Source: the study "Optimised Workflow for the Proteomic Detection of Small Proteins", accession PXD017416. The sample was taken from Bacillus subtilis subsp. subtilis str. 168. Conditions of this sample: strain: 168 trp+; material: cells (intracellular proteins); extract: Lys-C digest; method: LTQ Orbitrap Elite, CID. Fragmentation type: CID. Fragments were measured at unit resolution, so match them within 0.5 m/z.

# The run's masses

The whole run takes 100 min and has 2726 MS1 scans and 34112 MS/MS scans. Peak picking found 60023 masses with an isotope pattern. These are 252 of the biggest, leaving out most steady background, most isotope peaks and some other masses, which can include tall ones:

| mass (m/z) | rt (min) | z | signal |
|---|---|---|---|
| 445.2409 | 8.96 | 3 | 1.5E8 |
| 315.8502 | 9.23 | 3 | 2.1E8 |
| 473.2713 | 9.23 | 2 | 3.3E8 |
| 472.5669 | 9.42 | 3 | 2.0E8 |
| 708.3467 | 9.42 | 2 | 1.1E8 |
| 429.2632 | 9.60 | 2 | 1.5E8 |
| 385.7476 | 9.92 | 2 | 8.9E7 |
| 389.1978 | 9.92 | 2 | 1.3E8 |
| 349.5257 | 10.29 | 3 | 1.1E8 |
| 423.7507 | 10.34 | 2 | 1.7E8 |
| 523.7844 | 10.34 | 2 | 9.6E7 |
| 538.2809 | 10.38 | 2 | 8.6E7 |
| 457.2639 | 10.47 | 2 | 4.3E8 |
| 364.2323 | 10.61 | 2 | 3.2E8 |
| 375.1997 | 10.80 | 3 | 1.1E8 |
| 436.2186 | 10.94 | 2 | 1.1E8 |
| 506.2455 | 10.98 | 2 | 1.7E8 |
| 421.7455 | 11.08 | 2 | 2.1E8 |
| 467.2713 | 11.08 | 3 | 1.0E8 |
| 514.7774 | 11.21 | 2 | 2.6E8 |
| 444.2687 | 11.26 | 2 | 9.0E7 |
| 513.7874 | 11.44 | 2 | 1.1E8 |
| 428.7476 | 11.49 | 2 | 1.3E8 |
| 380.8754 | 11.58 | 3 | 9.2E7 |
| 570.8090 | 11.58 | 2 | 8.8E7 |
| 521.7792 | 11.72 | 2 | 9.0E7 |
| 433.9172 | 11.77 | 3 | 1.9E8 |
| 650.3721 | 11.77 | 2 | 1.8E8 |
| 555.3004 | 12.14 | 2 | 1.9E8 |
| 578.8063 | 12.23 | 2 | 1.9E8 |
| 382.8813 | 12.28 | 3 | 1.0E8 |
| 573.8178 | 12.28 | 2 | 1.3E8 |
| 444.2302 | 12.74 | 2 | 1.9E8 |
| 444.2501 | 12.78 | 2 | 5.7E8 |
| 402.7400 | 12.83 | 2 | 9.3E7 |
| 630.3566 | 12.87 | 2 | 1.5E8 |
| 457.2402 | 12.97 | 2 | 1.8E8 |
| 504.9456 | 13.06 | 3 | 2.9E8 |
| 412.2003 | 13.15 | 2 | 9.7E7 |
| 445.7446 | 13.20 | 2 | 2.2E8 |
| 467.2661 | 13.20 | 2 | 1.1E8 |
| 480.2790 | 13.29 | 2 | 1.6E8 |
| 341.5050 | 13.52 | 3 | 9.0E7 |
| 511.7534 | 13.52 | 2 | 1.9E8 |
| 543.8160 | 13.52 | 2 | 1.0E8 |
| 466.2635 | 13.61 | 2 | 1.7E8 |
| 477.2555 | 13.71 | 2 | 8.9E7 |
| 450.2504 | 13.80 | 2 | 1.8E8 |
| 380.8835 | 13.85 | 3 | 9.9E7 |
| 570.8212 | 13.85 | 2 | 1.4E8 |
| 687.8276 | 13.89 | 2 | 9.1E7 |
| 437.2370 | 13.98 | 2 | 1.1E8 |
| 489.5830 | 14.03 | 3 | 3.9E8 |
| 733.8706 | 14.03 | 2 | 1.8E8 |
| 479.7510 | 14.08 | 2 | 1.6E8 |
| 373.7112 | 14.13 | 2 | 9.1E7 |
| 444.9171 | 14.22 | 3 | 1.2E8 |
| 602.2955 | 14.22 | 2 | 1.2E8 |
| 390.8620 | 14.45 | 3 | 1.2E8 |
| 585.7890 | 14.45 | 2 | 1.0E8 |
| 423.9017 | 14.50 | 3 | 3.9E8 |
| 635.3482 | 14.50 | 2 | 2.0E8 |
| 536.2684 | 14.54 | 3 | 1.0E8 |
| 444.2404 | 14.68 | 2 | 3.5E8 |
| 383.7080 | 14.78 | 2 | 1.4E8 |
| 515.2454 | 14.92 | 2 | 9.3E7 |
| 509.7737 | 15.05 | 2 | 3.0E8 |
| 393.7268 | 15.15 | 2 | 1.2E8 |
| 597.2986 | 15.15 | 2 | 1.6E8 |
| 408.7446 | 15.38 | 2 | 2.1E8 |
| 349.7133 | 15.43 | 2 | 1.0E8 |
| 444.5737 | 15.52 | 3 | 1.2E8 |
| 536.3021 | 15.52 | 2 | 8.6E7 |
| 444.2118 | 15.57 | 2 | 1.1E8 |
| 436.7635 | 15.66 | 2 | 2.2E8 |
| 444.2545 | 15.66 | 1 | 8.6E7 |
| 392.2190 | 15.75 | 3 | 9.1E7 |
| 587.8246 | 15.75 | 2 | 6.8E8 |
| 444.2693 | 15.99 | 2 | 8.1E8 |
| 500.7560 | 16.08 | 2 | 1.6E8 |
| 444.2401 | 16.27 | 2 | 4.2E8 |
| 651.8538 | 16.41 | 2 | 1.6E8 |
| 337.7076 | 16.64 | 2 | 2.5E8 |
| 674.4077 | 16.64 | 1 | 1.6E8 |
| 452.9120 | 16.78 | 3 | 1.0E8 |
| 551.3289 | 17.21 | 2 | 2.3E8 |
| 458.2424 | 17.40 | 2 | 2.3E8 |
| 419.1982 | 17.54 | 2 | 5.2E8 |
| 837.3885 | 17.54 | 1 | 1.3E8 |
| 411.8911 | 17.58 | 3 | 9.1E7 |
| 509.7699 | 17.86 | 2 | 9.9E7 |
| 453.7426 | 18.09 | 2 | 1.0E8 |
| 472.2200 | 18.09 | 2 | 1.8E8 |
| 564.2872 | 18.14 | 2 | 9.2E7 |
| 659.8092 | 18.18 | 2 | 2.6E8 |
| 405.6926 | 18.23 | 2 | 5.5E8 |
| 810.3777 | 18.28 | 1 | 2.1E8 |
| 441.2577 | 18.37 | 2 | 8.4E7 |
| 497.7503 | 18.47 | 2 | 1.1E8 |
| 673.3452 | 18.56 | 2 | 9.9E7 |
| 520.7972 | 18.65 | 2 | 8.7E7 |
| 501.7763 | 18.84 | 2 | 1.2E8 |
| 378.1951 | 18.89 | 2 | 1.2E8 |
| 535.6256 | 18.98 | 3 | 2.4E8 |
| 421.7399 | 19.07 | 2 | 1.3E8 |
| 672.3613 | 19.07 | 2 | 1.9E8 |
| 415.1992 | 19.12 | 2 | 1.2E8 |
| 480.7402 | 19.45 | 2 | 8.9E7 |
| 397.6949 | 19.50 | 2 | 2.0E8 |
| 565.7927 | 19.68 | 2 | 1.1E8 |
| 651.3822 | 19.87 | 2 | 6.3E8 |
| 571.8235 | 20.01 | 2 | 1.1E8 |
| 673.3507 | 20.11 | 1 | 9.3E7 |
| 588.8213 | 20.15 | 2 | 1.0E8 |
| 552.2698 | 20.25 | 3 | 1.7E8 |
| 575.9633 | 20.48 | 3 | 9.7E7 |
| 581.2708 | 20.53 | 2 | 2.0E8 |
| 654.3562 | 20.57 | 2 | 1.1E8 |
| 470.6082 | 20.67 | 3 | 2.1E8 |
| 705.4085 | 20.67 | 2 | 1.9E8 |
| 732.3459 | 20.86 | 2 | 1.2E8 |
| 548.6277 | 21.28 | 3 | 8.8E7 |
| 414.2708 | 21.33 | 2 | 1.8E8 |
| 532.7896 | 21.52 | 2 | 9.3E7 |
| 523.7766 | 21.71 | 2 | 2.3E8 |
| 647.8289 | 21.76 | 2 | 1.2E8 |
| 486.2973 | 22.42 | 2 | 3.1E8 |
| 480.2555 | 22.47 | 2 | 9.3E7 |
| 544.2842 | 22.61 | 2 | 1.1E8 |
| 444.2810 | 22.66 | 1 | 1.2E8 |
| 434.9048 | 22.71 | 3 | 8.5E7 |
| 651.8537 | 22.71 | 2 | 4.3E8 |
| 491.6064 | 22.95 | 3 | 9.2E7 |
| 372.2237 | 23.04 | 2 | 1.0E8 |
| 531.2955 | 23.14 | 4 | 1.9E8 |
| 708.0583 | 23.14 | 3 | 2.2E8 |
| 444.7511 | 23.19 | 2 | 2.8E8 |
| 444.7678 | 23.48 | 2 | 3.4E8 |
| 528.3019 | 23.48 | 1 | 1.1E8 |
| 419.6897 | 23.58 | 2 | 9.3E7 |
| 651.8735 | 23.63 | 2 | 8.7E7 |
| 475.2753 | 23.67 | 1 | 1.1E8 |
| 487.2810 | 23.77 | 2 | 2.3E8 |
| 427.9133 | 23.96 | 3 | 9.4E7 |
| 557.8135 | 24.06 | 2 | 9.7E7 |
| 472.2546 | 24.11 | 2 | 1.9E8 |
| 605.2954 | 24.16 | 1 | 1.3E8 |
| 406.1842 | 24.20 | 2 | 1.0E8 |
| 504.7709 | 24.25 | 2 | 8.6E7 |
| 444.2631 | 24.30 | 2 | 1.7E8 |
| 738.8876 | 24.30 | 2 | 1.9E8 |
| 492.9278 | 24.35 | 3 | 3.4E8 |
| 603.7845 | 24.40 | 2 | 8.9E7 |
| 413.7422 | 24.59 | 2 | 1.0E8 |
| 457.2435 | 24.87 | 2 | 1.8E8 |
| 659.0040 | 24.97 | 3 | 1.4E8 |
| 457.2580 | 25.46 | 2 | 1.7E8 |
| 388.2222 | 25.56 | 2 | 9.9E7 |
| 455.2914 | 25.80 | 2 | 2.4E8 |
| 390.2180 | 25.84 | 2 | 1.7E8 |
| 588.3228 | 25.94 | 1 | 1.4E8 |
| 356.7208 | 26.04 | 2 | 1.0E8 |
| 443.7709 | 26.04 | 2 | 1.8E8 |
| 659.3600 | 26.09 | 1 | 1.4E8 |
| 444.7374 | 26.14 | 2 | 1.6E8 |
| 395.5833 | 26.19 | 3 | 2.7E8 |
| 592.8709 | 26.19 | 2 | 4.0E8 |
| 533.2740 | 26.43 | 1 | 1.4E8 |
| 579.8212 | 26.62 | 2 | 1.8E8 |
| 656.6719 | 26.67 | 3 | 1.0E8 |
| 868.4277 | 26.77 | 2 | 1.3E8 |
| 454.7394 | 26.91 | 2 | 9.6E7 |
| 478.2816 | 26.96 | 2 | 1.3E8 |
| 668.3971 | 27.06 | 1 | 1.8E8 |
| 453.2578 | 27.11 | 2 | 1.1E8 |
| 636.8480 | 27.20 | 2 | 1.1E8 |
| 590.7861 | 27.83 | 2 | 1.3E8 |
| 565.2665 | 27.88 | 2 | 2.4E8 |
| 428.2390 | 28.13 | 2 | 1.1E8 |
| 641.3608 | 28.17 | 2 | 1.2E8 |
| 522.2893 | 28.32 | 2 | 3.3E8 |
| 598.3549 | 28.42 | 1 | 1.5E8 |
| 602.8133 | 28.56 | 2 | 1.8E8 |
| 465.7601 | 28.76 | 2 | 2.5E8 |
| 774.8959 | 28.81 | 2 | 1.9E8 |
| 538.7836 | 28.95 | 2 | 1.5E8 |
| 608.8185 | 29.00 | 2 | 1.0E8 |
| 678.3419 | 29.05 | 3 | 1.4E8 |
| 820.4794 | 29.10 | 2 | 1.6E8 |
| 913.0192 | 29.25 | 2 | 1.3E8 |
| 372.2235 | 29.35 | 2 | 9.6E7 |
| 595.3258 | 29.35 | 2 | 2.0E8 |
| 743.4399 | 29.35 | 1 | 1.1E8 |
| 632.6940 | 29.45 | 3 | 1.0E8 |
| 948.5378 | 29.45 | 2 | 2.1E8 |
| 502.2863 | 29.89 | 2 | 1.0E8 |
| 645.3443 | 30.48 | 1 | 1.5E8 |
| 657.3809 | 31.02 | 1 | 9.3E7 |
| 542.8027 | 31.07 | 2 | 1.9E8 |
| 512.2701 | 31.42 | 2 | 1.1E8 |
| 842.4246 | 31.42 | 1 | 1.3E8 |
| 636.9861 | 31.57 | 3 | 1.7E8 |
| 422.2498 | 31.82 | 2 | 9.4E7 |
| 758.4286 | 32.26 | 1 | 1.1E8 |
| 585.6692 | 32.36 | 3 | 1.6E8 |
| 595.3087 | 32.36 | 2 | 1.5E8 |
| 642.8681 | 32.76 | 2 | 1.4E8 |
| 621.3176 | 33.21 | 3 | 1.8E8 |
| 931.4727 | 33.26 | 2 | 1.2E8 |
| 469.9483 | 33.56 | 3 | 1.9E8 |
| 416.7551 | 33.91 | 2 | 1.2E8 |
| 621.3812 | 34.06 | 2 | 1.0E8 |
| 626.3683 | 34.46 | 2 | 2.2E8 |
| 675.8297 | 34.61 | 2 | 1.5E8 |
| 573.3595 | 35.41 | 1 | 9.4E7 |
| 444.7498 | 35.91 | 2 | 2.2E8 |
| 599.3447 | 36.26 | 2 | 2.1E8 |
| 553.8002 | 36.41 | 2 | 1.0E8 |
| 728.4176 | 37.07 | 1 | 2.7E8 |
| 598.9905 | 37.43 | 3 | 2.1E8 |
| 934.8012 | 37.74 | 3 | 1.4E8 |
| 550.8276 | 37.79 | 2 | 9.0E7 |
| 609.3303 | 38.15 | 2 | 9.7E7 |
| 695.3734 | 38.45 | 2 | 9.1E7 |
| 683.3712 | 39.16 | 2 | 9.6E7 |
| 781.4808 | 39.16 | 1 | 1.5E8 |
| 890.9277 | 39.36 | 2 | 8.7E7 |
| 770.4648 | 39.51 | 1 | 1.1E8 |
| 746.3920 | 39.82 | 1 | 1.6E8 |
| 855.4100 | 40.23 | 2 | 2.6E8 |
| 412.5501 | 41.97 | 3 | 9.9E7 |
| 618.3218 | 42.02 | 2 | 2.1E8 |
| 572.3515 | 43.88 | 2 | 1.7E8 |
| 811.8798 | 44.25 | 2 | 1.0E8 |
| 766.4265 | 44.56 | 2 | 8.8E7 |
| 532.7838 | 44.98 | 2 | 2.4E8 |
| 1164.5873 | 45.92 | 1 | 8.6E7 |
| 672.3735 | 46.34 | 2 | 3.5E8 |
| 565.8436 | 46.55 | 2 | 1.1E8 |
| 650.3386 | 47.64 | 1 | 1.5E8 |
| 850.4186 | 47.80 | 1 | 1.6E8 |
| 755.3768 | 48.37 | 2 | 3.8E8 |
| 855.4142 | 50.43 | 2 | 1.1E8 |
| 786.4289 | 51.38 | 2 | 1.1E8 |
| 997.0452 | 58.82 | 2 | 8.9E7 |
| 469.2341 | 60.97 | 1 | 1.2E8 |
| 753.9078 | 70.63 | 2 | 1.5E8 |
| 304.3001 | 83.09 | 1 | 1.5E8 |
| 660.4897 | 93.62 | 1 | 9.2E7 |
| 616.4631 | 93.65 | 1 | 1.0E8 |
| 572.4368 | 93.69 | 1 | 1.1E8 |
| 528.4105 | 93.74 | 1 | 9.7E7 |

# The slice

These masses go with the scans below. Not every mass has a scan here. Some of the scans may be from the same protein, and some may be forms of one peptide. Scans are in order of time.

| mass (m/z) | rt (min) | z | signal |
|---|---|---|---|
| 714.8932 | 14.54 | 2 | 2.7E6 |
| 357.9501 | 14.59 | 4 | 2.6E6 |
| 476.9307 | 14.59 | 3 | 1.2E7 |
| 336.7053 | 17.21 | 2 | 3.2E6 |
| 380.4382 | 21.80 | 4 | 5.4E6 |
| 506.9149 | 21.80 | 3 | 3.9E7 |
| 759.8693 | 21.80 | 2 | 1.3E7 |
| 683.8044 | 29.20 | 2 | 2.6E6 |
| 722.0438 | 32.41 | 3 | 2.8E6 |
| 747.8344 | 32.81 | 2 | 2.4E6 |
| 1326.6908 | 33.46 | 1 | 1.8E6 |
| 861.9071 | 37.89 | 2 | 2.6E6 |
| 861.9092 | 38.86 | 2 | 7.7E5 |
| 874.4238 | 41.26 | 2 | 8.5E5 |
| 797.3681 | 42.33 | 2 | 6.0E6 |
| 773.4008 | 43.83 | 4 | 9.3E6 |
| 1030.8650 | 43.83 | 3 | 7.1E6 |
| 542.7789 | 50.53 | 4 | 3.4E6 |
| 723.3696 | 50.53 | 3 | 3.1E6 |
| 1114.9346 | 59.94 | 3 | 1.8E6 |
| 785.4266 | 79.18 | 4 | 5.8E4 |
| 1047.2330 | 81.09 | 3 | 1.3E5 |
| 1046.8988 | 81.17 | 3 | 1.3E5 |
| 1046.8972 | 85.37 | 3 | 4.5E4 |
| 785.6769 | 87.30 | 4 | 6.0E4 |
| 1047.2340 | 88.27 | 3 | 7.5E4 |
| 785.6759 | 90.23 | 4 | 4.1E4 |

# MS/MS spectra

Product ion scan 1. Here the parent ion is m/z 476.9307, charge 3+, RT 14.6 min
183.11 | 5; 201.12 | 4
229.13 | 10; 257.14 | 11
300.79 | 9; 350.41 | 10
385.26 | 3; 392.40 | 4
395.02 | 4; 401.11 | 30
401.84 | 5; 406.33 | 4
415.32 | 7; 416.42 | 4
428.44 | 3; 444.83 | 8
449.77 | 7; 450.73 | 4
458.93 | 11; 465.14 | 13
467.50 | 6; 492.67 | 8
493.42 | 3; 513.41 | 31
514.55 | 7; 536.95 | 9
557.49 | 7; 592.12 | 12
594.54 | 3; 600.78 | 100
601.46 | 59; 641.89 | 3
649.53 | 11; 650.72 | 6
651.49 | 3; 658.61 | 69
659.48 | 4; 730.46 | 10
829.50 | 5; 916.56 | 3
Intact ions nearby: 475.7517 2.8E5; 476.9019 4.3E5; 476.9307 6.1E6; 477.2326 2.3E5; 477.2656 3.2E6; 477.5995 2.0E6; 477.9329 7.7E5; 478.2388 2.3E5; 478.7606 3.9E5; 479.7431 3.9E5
Peptide matches:
1) LDSEREVSPLRK - firm, 99%
Peak labels: 600.78 = y(10)^2, 658.61 = y(11)^2, 513.41 = y(4), 401.11 = y(10)^3, 592.12 = y(10)-18^2, 649.53 = y(11)-18^2, 458.93 = b(8)^2, 257.14 = y(4)^2, 350.41 = y(6)^2, 229.13 = b(2), 730.46 = b(6), 300.79 = y(5)^2, 514.55 = y(4) isotope, 557.49 = y(9)^2, 829.50 = b(7), 201.12 = a(2), 916.56 = b(8), 641.89 = b(11)^2

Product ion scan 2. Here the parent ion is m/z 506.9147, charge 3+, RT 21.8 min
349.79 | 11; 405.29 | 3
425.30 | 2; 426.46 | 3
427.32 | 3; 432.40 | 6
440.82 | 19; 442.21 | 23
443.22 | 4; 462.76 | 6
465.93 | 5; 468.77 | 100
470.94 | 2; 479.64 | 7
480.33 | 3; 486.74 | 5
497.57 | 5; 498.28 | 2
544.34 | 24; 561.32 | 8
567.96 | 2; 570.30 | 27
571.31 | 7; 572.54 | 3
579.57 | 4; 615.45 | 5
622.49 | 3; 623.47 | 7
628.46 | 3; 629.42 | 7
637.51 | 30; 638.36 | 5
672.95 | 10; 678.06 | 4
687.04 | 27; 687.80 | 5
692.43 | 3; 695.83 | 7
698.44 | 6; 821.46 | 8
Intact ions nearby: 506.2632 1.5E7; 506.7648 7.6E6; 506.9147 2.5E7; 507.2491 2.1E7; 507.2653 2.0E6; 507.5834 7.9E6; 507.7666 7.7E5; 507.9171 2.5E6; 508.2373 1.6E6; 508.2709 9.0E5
Peptide matches:
1) DLRYSGEHEWVK - firm, 99%
Peak labels: 468.77 = y(11)^3, 637.51 = b(10)^2, 687.04 = b(11)^2, 544.34 = b(9)^2 or y(4)-17, 349.79 = y(5)^2, 821.46 = b(7), 561.32 = y(4), 698.44 = y(5), 432.40 = y(3), 692.43 = b(6), 567.96 = y(9)^2

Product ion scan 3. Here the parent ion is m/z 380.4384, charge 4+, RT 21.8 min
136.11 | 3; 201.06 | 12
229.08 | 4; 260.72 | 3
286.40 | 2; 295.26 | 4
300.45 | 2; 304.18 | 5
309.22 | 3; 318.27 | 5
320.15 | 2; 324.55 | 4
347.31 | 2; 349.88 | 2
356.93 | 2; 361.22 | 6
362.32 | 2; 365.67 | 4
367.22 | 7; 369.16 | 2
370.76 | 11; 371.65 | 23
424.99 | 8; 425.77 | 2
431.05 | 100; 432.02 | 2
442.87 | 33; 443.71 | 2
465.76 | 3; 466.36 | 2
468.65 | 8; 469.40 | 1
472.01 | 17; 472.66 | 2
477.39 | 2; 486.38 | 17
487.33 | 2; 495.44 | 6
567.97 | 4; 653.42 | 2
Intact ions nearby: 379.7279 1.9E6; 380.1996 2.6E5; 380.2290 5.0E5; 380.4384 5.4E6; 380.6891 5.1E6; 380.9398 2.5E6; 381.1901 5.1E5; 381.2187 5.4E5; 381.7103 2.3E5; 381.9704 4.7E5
Peptide matches:
1) DLRYSGEHEWVK - firm, 99%
Peak labels: 431.05 = y(10)^3, 442.87 = y(7)^2, 486.38 = y(8)^2, 201.06 = a(2), 367.22 = b(3)-18, 567.97 = y(9)^2, 229.08 = b(2), 136.11 = imm Y

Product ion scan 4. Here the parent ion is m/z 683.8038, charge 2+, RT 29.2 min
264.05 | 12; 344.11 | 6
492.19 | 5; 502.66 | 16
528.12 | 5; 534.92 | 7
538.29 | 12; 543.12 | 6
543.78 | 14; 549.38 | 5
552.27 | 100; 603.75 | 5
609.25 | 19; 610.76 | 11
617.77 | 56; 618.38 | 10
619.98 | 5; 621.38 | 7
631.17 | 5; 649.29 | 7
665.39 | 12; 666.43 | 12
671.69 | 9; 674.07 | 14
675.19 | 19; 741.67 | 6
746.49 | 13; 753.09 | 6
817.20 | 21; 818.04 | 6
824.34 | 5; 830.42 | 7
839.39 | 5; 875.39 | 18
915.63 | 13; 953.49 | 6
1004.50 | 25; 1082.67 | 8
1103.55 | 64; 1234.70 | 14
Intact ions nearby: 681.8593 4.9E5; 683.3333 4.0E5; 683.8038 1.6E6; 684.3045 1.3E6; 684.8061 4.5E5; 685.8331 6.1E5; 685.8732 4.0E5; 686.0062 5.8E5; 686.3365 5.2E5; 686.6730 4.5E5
Peptide matches:
1) RQENFAEEVMN - firm, 99%
Peak labels: 552.27 = b(9)^2, 1103.55 = b(9), 617.77 = b(10)^2, 1004.50 = b(8), 875.39 = b(7), 1234.70 = b(10), 746.49 = b(6), 264.05 = y(2), 1082.67 = y(9), 621.38 = y(5), 953.49 = y(8), 528.12 = b(4), 492.19 = y(4), 839.39 = y(7)

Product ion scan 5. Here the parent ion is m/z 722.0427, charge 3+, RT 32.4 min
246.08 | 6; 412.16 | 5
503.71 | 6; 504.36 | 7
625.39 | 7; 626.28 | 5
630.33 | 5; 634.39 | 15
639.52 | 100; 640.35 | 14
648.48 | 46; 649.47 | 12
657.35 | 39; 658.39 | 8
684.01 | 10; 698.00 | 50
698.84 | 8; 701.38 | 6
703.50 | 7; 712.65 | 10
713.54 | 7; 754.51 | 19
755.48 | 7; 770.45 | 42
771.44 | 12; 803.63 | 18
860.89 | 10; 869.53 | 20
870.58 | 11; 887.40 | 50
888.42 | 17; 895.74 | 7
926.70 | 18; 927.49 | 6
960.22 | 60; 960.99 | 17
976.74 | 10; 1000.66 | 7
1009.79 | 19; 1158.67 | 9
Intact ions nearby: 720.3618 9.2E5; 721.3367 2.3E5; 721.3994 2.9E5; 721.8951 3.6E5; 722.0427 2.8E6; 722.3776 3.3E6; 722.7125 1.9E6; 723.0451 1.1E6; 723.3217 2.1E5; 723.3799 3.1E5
Peptide matches:
1) GGVVMDGRDIGTHVLPNAEVK - firm, 99%
Peak labels: 639.52 = y(12)^2, 960.22 = b(19)^2, 887.40 = b(9), 698.00 = b(14)^2, 648.48 = b(13)^2, 770.45 = y(7), 657.35 = y(6), 869.53 = y(8), 754.51 = b(15)^2, 1009.79 = b(20)^2, 926.70 = y(17)^2, 803.63 = y(15)^2, 888.42 = b(9) isotope, 771.44 = y(7) isotope, 870.58 = y(8) isotope, 684.01 = y(19)^3, 860.89 = y(16)^2, 1158.67 = b(12), 658.39 = y(6) isotope, 895.74 = b(18)^2, 246.08 = y(2), 630.33 = y(12)-18^2

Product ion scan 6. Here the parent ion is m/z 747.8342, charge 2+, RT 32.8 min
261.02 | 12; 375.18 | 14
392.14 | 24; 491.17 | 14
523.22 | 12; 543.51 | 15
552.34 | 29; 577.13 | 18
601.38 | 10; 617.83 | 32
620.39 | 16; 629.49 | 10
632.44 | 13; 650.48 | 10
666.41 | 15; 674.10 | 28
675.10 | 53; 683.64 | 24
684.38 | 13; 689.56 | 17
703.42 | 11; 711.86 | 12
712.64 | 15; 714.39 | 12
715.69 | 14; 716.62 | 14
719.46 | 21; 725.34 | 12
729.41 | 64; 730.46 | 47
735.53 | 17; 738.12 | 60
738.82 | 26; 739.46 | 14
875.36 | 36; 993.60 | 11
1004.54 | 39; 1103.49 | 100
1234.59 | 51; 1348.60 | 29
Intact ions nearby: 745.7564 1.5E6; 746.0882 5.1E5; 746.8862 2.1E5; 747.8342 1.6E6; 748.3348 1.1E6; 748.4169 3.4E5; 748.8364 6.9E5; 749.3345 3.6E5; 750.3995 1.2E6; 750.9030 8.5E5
Relative to scan 4, the neutral mass is about 128.06 Da heavier. The peaks in common include scan 4's b(7), b(8), b(9), b(9)^2, b(10) and b(10)^2. Moved by the same mass: that scan's y(2) to 392.14 (y(3) here), y(4) to 620.39 (y(5) here).
Peptide matches:
1) RQENFAEEVMNQ - firm, 99%
Peak labels: 1103.49 = b(9), 1234.59 = b(10), 1004.54 = b(8), 875.36 = b(7), 617.83 = b(10)^2, 552.34 = b(9)^2, 1348.60 = b(11), 738.82 = prec-18^2, 392.14 = y(3), 620.39 = y(5), 491.17 = y(4), 375.18 = y(3)-17, 261.02 = y(2)

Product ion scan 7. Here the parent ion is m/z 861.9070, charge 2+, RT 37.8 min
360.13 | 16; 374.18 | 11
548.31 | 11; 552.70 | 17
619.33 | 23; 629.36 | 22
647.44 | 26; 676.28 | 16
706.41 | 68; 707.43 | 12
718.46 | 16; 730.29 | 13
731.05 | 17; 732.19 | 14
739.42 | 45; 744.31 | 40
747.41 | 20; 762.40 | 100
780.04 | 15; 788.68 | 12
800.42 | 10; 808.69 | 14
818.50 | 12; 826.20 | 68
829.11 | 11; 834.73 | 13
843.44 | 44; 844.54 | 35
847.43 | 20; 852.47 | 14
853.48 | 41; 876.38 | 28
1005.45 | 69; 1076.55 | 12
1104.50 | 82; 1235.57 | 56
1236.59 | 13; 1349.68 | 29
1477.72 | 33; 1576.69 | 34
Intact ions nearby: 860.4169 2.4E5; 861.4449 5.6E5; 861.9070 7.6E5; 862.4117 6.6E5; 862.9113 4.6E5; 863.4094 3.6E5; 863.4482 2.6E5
Peptide matches:
1) RQ[+0.9840]ENFAEEVMNQVK - tentative, 60%
2) RQEN[+0.9840]FAEEVMNQVK - speculative, 35%
Too few site-determining ions to place the modification firmly.
Peak labels (best match): 1104.50 = b(9), 1005.45 = b(8), 1235.57 = b(10), 739.42 = b(12)^2, 1576.69 = b(13), 1477.72 = b(12), 1349.68 = b(11), 876.38 = b(7), 619.33 = y(5), 747.41 = b(6), 847.43 = y(7), 552.70 = b(9)^2, 676.28 = b(5), 718.46 = y(6), 730.29 = b(6)-17, 1236.59 = b(10) isotope, 1076.55 = a(9), 374.18 = y(3)

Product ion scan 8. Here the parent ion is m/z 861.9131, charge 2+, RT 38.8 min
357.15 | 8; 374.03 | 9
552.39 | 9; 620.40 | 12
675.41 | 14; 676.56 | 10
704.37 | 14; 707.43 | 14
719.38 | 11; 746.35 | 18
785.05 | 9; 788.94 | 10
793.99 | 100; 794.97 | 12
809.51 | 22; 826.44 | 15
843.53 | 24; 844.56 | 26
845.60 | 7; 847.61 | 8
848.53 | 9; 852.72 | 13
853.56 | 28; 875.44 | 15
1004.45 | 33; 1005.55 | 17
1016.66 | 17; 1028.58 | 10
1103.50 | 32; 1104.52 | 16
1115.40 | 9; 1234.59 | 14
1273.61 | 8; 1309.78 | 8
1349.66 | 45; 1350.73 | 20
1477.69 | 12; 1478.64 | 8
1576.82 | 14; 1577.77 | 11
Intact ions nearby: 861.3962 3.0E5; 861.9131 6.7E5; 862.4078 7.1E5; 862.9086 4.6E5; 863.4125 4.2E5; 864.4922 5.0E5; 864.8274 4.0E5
Compared with scan 6, the neutral mass is about 228.16 Da heavier. The peaks in common include that scan's b(7), b(8), b(9), b(9)^2 and b(10). Moved by the same mass: that scan's b(11) to 1576.82 (b(13) here), y(3) to 620.40 (y(5) here), y(4) to 719.38 (y(6) here), y(5) to 848.53 (y(7) here).
Peptide matches:
1) RQENFAEEVMN[+0.9840]QVK - firm, 98%
Peak labels: 1349.66 = b(11), 1004.45 = b(8), 1103.50 = b(9), 1350.73 = b(11) isotope, 746.35 = b(6), 1005.55 = b(8) isotope, 1104.52 = b(9) isotope, 875.44 = b(7), 1234.59 = b(10), 675.41 = b(5), 1576.82 = b(13), 620.40 = y(5), 1477.69 = b(12), 1577.77 = b(13) isotope, 719.38 = y(6), 788.94 = b(13)^2, 848.53 = y(7), 552.39 = b(9)^2, 1478.64 = b(12) isotope, 1309.78 = y(11)

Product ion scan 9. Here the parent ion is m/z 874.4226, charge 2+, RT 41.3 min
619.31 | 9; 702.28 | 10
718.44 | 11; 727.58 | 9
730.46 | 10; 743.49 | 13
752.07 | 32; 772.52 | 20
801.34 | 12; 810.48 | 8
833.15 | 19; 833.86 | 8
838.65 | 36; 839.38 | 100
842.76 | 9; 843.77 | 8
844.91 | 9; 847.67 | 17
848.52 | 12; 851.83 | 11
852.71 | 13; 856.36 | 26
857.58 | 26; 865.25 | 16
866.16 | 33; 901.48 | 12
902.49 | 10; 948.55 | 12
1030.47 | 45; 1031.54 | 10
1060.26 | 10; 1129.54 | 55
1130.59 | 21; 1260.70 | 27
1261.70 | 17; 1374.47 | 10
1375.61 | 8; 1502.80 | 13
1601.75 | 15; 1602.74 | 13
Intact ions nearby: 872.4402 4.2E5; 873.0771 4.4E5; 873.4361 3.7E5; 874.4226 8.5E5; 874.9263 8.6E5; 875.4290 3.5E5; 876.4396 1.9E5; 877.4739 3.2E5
Peptide matches:
1) [+26.0157]-RQENFAEEVMNQVK - tentative, 55%
2) another sequence or form - tentative, 45%
Peak labels: 1129.54 = b(9), 1030.47 = b(8), 752.07 = b(12)^2, 1260.70 = b(10), 1130.59 = b(9) isotope, 772.52 = b(6), 1261.70 = b(10) isotope, 1601.75 = b(13), 1502.80 = b(12), 1602.74 = b(13) isotope, 901.48 = b(7), 718.44 = y(6), 1031.54 = b(8) isotope, 619.31 = y(5)

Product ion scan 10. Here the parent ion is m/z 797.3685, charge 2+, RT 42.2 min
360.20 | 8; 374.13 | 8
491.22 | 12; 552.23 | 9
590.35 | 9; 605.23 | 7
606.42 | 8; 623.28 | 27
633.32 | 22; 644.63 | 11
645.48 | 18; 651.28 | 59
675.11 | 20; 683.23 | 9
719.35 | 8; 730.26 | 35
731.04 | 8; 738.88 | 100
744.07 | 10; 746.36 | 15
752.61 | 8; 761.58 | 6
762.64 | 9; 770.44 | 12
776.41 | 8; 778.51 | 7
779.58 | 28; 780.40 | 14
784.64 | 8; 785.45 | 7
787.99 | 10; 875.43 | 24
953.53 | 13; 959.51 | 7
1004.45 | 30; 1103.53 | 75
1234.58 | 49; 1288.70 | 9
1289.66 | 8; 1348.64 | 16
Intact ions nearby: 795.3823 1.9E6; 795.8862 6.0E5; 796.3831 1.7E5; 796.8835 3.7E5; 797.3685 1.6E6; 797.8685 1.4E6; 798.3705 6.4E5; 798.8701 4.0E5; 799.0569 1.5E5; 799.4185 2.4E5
Relative to scan 6, the neutral mass is about 99.07 Da heavier. The peaks in common include scan 6's b(7), b(8), b(9), b(9)^2, b(10) and b(11). Moved by the same mass: that scan's y(2) to 360.20 (y(3) here), y(3) to 491.22 (y(4) here), y(4) to 590.35 (y(5) here), y(5) to 719.35 (y(6) here).
Peptide matches:
1) RQENFAEEVMNQV - firm, 99%
Peak labels: 738.88 = b(12)^2, 1103.53 = b(9), 1234.58 = b(10), 1004.45 = b(8), 875.43 = b(7), 1348.64 = b(11), 746.36 = b(6), 491.22 = y(4), 552.23 = b(9)^2, 590.35 = y(5), 719.35 = y(6), 360.20 = y(3)

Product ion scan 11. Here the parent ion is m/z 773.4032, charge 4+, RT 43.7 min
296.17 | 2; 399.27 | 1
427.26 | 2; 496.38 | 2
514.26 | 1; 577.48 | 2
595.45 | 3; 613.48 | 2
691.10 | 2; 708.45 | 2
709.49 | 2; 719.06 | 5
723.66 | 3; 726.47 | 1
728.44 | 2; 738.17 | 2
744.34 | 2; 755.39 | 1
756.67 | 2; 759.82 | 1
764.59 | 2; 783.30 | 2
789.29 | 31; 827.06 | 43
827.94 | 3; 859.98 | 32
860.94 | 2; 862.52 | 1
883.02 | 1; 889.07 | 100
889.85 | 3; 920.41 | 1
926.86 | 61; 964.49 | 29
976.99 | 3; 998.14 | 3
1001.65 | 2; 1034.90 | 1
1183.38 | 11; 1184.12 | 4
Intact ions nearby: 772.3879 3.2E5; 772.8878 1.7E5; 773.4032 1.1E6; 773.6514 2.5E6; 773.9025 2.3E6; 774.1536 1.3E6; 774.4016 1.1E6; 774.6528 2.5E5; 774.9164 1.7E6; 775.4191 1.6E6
Peptide matches:
1) VTIISVIPSIDTGVC[+57.0215]DAQTRRFNEEAAK - good, 90%
Peak labels: 889.07 = y(24)^3, 926.86 = y(16)^2 or y(25)^3, 827.06 = y(22)^3 or b(16)-18^2, 859.98 = y(23)^3, 789.29 = y(21)^3, 964.49 = y(8), 1183.38 = y(21)^2, 998.14 = y(27)^3, 595.45 = b(6)-18, 296.17 = b(3)-18, 708.45 = b(7)-18

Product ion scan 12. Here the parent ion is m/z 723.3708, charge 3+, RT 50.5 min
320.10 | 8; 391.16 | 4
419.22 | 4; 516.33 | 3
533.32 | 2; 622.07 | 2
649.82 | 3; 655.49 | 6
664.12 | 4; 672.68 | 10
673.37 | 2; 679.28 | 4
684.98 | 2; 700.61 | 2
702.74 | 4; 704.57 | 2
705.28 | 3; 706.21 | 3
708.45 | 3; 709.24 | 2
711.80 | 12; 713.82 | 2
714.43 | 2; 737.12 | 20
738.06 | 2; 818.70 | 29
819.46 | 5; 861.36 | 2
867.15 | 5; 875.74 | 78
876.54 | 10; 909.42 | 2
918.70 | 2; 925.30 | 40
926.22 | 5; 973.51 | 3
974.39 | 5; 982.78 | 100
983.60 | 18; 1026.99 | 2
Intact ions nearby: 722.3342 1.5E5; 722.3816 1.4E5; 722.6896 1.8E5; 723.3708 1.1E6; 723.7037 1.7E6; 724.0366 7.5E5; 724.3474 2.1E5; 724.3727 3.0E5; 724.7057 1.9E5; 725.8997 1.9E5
Peptide matches:
1) GFDVNYETLIEEIARRDK - good, 90%
Peak labels: 982.78 = y(16)^2, 875.74 = y(14)^2 or b(15)^2, 925.30 = y(15)^2, 818.70 = y(13)^2, 737.12 = y(12)^2, 672.68 = y(11)^2, 320.10 = b(3), 419.22 = b(4), 679.28 = b(6)-17, 533.32 = b(5), 622.07 = y(10)^2, 909.42 = b(8)-17

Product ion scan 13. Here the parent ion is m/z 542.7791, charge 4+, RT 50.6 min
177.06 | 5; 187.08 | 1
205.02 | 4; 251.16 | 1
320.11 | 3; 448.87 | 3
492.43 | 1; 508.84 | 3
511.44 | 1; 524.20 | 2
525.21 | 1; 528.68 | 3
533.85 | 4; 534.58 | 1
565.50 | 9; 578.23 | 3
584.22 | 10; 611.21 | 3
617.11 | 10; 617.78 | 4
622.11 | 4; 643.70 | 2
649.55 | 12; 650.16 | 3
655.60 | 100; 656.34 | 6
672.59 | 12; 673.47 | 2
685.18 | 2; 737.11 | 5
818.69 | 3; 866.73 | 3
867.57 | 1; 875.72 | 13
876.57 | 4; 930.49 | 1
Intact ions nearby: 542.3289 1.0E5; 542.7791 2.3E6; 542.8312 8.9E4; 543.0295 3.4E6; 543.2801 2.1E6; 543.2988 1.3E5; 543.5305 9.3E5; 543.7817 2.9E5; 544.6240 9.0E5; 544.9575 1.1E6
Same neutral mass as scan 12, in a different charge state and at about the same time. Shared peaks include that scan's b(3), y(10)^2, y(11)^2, y(12)^2 and y(13)^2.
Peptide matches:
1) GFDVNYETLIEEIARRDK - firm, 99%
Peak labels: 655.60 = y(16)^3, 875.72 = y(14)^2, 672.59 = y(11)^2, 649.55 = y(16)-18^3, 617.11 = y(15)^3, 584.22 = y(14)^3, 565.50 = y(9)^2, 177.06 = a(2), 737.11 = y(12)^2, 622.11 = y(10)^2, 205.02 = b(2), 818.69 = y(13)^2, 448.87 = y(11)^3, 508.84 = y(8)^2, 320.11 = b(3)

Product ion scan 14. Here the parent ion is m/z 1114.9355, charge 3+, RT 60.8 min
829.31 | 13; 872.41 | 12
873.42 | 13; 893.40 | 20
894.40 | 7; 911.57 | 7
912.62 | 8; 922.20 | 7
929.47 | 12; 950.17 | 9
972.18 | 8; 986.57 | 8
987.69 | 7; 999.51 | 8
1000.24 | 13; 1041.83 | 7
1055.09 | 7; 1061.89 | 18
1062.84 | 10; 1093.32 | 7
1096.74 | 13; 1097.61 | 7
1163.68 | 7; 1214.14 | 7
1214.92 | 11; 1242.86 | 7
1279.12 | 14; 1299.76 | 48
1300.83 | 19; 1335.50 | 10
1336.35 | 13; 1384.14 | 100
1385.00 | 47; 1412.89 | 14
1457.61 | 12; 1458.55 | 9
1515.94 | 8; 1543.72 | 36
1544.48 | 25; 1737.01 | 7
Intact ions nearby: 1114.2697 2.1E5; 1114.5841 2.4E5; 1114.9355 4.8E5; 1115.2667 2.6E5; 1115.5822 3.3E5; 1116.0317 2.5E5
Peptide matches: no peptide assigned

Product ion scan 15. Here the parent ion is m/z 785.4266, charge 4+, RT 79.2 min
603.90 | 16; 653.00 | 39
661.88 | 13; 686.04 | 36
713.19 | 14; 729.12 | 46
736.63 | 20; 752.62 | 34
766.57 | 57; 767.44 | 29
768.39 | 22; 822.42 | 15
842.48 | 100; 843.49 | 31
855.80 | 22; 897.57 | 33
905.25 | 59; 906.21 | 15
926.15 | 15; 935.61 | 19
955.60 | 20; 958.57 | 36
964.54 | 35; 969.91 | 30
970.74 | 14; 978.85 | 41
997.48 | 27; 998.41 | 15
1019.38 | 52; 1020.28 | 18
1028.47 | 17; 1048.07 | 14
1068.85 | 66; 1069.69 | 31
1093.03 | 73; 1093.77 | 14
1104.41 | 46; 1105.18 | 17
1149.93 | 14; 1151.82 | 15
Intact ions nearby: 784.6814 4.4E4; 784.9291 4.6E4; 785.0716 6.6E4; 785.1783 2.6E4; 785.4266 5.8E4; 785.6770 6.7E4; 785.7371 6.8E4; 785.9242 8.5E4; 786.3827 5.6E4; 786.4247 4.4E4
Peptide matches:
1) ARIGITHFAQSELGDIVFVELPEVGAEIK - good, 90%
Peak labels: 842.48 = y(8), 1093.03 = b(20)^2, 905.25 = b(17)^2, 766.57 = b(21)^3, 978.85 = b(18)^2 or y(18)^2, 653.00 = b(18)^3, 686.04 = b(19)^3, 843.49 = y(8) isotope, 855.80 = b(16)^2, 955.60 = y(9), 1028.47 = b(19)^2, 603.90 = b(17)^3, 713.19 = b(13)^2

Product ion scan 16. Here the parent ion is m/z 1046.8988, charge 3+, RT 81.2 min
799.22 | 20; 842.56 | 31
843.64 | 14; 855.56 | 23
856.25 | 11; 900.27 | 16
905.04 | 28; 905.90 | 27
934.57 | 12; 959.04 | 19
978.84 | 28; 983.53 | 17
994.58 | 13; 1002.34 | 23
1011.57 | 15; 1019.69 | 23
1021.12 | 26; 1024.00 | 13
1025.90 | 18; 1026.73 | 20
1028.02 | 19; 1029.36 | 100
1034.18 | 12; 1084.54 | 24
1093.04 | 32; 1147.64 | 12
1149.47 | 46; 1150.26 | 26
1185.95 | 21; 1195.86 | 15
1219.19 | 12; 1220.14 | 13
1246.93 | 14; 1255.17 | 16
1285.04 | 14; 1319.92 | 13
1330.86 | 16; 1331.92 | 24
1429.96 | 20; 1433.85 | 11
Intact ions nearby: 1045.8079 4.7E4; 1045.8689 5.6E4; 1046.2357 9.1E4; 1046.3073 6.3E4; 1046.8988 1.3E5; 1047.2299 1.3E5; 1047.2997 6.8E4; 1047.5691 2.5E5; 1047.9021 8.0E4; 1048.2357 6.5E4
Same neutral mass as scan 15, in a different charge state, but 2 min later. Shared peaks include that scan's b(16)^2, b(17)^2, b(19)^2, b(20)^2 and y(8).
Peptide matches:
1) ARIGITHFAQSELGDIVFVELPEVGAEIK - good, 90%
Peak labels: 1149.47 = b(21)^2, 1093.04 = b(20)^2, 842.56 = y(8), 978.84 = b(18)^2, 905.04 = b(17)^2, 1084.54 = y(10), 855.56 = b(16)^2, 799.22 = b(15)^2 or b(22)^3, 1429.96 = y(13), 1028.02 = b(19)^2, 1330.86 = y(12), 1195.86 = y(22)^2, 843.64 = y(8) isotope

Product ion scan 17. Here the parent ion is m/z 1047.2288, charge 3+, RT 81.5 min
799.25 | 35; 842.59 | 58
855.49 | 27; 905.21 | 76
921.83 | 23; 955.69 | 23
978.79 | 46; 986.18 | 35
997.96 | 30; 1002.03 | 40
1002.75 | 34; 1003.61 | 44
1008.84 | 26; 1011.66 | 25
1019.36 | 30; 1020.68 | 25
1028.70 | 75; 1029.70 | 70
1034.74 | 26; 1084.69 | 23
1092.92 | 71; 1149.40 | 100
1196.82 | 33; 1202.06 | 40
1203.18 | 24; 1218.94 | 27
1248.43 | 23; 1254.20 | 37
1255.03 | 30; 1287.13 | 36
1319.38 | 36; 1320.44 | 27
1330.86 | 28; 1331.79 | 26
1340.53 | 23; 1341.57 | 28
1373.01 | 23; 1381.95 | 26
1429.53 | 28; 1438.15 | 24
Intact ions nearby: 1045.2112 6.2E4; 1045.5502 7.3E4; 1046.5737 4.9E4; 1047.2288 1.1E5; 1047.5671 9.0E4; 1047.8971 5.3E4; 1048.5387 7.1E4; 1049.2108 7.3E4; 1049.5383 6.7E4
Peptide matches:
1) ARIGITHFAQ[+0.9840]SELGDIVFVELPEVGAEIK - speculative, 35%
2) ARIGITHFAQSELGDIVFVELPEVGAEIK via the M+1 peak - speculative, 15%
3) AR[+0.9840]IGITHFAQSELGDIVFVELPEVGAEIK - speculative, 5%
4) another sequence or form - tentative, 45%
Peak labels (best match): 1028.70 = b(19)^2, 842.59 = y(8), 799.25 = b(22)^3 or b(15)^2, 1330.86 = y(12), 1331.79 = y(12) isotope, 1084.69 = y(10), 955.69 = y(9)

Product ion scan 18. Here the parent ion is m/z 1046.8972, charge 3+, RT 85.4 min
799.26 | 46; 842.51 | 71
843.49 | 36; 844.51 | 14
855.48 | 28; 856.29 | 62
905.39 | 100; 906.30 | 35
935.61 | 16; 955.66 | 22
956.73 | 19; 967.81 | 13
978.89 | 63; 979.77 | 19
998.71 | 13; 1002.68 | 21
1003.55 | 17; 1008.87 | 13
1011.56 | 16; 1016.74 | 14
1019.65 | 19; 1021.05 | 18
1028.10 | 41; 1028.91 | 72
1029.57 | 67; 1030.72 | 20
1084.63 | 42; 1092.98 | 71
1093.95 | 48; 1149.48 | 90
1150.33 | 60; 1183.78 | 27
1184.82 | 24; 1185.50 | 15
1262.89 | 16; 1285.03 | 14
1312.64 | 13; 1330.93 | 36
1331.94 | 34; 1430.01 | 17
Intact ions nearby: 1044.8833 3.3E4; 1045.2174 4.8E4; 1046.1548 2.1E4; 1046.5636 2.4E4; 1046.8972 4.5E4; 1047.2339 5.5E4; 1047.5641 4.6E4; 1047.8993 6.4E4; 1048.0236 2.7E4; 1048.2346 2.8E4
The same precursor as scan 16, but 4 min later. The peaks in common include that scan's b(17)^2, b(19)^2, b(20)^2, b(21)^2, y(8), y(10), y(12) and y(13).
Peptide matches:
1) ARIGITHFAQSELGDIVFVELPEVGAEIK - good, 90%
Peak labels: 905.39 = b(17)^2, 1149.48 = b(21)^2, 842.51 = y(8), 1092.98 = b(20)^2, 978.89 = b(18)^2 or y(18)^2, 799.26 = b(15)^2, 1084.63 = y(10), 1028.10 = b(19)^2, 1330.93 = y(12), 843.49 = y(8) isotope, 1331.94 = y(12) isotope, 855.48 = b(16)^2, 1183.78 = y(11), 1184.82 = y(11) isotope, 955.66 = y(9), 1430.01 = y(13)

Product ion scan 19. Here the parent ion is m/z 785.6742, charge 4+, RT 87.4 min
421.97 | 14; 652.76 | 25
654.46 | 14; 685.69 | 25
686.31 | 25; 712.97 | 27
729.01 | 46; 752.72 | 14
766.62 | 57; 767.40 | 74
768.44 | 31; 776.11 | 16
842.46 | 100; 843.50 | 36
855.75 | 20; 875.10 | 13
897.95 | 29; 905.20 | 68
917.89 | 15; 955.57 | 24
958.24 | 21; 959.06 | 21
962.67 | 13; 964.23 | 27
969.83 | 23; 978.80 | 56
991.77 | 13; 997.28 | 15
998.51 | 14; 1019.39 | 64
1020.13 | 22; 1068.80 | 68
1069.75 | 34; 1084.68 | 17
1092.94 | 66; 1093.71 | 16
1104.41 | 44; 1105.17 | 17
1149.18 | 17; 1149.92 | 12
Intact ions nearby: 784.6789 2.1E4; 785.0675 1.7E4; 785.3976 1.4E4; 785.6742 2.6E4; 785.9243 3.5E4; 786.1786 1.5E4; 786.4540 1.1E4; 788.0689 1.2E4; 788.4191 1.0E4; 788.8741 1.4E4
Peptide matches:
1) ARIGITHFAQSELGDIVFVELPEVGAEIK via the M+1 peak - fair, 80%
2) another sequence or form - speculative, 20%
Peak labels: 842.46 = y(8), 905.20 = b(17)^2, 1092.94 = b(20)^2, 766.62 = b(21)^3, 978.80 = b(18)^2, 729.01 = b(20)^3, 843.50 = y(8) isotope, 712.97 = b(13)^2, 955.57 = y(9), 855.75 = b(16)^2, 1149.18 = b(21)^2, 1084.68 = y(10), 421.97 = y(8)^2, 875.10 = b(24)^3

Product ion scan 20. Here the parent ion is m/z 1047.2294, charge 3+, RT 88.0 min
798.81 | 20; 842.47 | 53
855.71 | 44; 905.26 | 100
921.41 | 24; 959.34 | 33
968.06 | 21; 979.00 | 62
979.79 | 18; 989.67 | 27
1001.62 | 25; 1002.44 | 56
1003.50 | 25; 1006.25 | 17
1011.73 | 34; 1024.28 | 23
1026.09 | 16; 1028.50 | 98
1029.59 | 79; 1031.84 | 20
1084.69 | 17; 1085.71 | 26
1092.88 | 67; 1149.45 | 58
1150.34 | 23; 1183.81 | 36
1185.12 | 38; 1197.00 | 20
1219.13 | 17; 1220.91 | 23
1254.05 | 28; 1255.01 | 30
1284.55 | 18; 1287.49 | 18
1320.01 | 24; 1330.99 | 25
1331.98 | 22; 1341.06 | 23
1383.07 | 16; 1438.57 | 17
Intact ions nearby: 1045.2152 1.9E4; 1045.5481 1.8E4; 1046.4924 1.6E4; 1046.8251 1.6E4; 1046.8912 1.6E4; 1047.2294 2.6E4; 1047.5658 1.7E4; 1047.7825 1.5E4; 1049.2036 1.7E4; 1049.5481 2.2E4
Peptide matches: unidentified

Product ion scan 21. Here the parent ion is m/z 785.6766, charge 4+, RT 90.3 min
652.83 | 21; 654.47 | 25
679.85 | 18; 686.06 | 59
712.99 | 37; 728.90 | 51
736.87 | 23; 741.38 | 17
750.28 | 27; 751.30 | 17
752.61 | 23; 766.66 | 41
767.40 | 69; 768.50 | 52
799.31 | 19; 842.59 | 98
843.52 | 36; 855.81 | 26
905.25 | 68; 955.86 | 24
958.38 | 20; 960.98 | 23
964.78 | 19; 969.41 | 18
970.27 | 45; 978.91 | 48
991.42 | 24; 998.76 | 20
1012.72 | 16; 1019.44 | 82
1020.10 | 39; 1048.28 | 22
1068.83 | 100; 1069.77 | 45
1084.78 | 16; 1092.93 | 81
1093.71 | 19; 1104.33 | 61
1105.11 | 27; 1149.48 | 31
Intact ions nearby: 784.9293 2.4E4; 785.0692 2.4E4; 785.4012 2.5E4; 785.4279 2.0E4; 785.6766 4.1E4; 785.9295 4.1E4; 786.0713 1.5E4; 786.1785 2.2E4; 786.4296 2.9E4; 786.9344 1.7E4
Peptide matches:
1) ARIGITHFAQSELGDIVFVELPEVGAEIK via the M+1 peak - speculative, 35%
2) another sequence or form - fair, 65%
Peak labels: 842.59 = y(8), 1092.93 = b(20)^2, 905.25 = b(17)^2, 728.90 = b(20)^3, 978.91 = y(18)^2 or b(18)^2, 766.66 = b(21)^3, 712.99 = b(13)^2, 843.52 = y(8) isotope, 1149.48 = b(21)^2, 855.81 = b(16)^2, 652.83 = b(18)^3, 741.38 = b(14)^2, 1084.78 = y(10)

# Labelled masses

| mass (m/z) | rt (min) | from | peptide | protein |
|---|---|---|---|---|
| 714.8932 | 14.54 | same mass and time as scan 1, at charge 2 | LDSEREVSPLRK | cmk |
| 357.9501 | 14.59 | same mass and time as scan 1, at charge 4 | LDSEREVSPLRK | cmk |
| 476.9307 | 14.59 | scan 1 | LDSEREVSPLRK | cmk |
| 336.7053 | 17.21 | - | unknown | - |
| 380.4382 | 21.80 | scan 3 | DLRYSGEHEWVK | gcvH |
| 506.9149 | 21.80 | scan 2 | DLRYSGEHEWVK | gcvH |
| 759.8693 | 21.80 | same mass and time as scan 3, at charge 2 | DLRYSGEHEWVK | gcvH |
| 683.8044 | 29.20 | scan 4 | RQENFAEEVMN | tsf |
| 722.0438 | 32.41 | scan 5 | GGVVMDGRDIGTHVLPNAEVK | cmk |
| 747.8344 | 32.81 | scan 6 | RQENFAEEVMNQ | tsf |
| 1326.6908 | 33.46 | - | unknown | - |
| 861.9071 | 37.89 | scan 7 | RQ[+0.9840]ENFAEEVMNQVK (site uncertain) | tsf |
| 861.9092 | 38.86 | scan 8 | RQENFAEEVMN[+0.9840]QVK | tsf |
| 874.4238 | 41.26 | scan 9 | [+26.0157]-RQENFAEEVMNQVK (uncertain) | tsf, if the peptide is right |
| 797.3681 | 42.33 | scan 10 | RQENFAEEVMNQV | tsf |
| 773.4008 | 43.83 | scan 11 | VTIISVIPSIDTGVC[+57.0215]DAQTRRFNEEAAK | tpx |
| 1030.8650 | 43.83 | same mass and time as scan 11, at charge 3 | VTIISVIPSIDTGVC[+57.0215]DAQTRRFNEEAAK | tpx |
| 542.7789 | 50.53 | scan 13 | GFDVNYETLIEEIARRDK | cmk |
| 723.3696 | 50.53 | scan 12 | GFDVNYETLIEEIARRDK | cmk |
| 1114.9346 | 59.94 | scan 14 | unknown | - |
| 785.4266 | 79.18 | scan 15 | ARIGITHFAQSELGDIVFVELPEVGAEIK | gcvH |
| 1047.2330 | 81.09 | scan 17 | ARIGITHFAQ[+0.9840]SELGDIVFVELPEVGAEIK (only a guess) | gcvH, if the peptide is right |
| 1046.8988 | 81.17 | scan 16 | ARIGITHFAQSELGDIVFVELPEVGAEIK | gcvH |
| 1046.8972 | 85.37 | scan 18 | ARIGITHFAQSELGDIVFVELPEVGAEIK | gcvH |
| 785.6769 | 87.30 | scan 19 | ARIGITHFAQSELGDIVFVELPEVGAEIK via the M+1 peak (uncertain) | gcvH, if the peptide is right |
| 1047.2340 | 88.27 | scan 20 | unknown | - |
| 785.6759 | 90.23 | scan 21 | ARIGITHFAQSELGDIVFVELPEVGAEIK via the M+1 peak (only a guess) | gcvH, if the peptide is right |

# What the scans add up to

- Scans 1, 5, 12 and 13: 3 peptides of Cytidylate kinase (cmk, P38493). These scans cover residues 123-143 and 165-194 of its 224 residues.
- Scans 2, 3, 15, 16 and 18: 2 peptides of Glycine cleavage system H protein (gcvH, O32174). These scans cover residues 6-17 and 23-51 of its 127 residues. Scans 17, 19 and 21 may belong here too.
- Scans 4, 6, 7, 8 and 10: 4 peptides of Elongation factor Ts (tsf, P80700). These scans cover residues 279-292 of its 293 residues. Scan 9 may belong here too.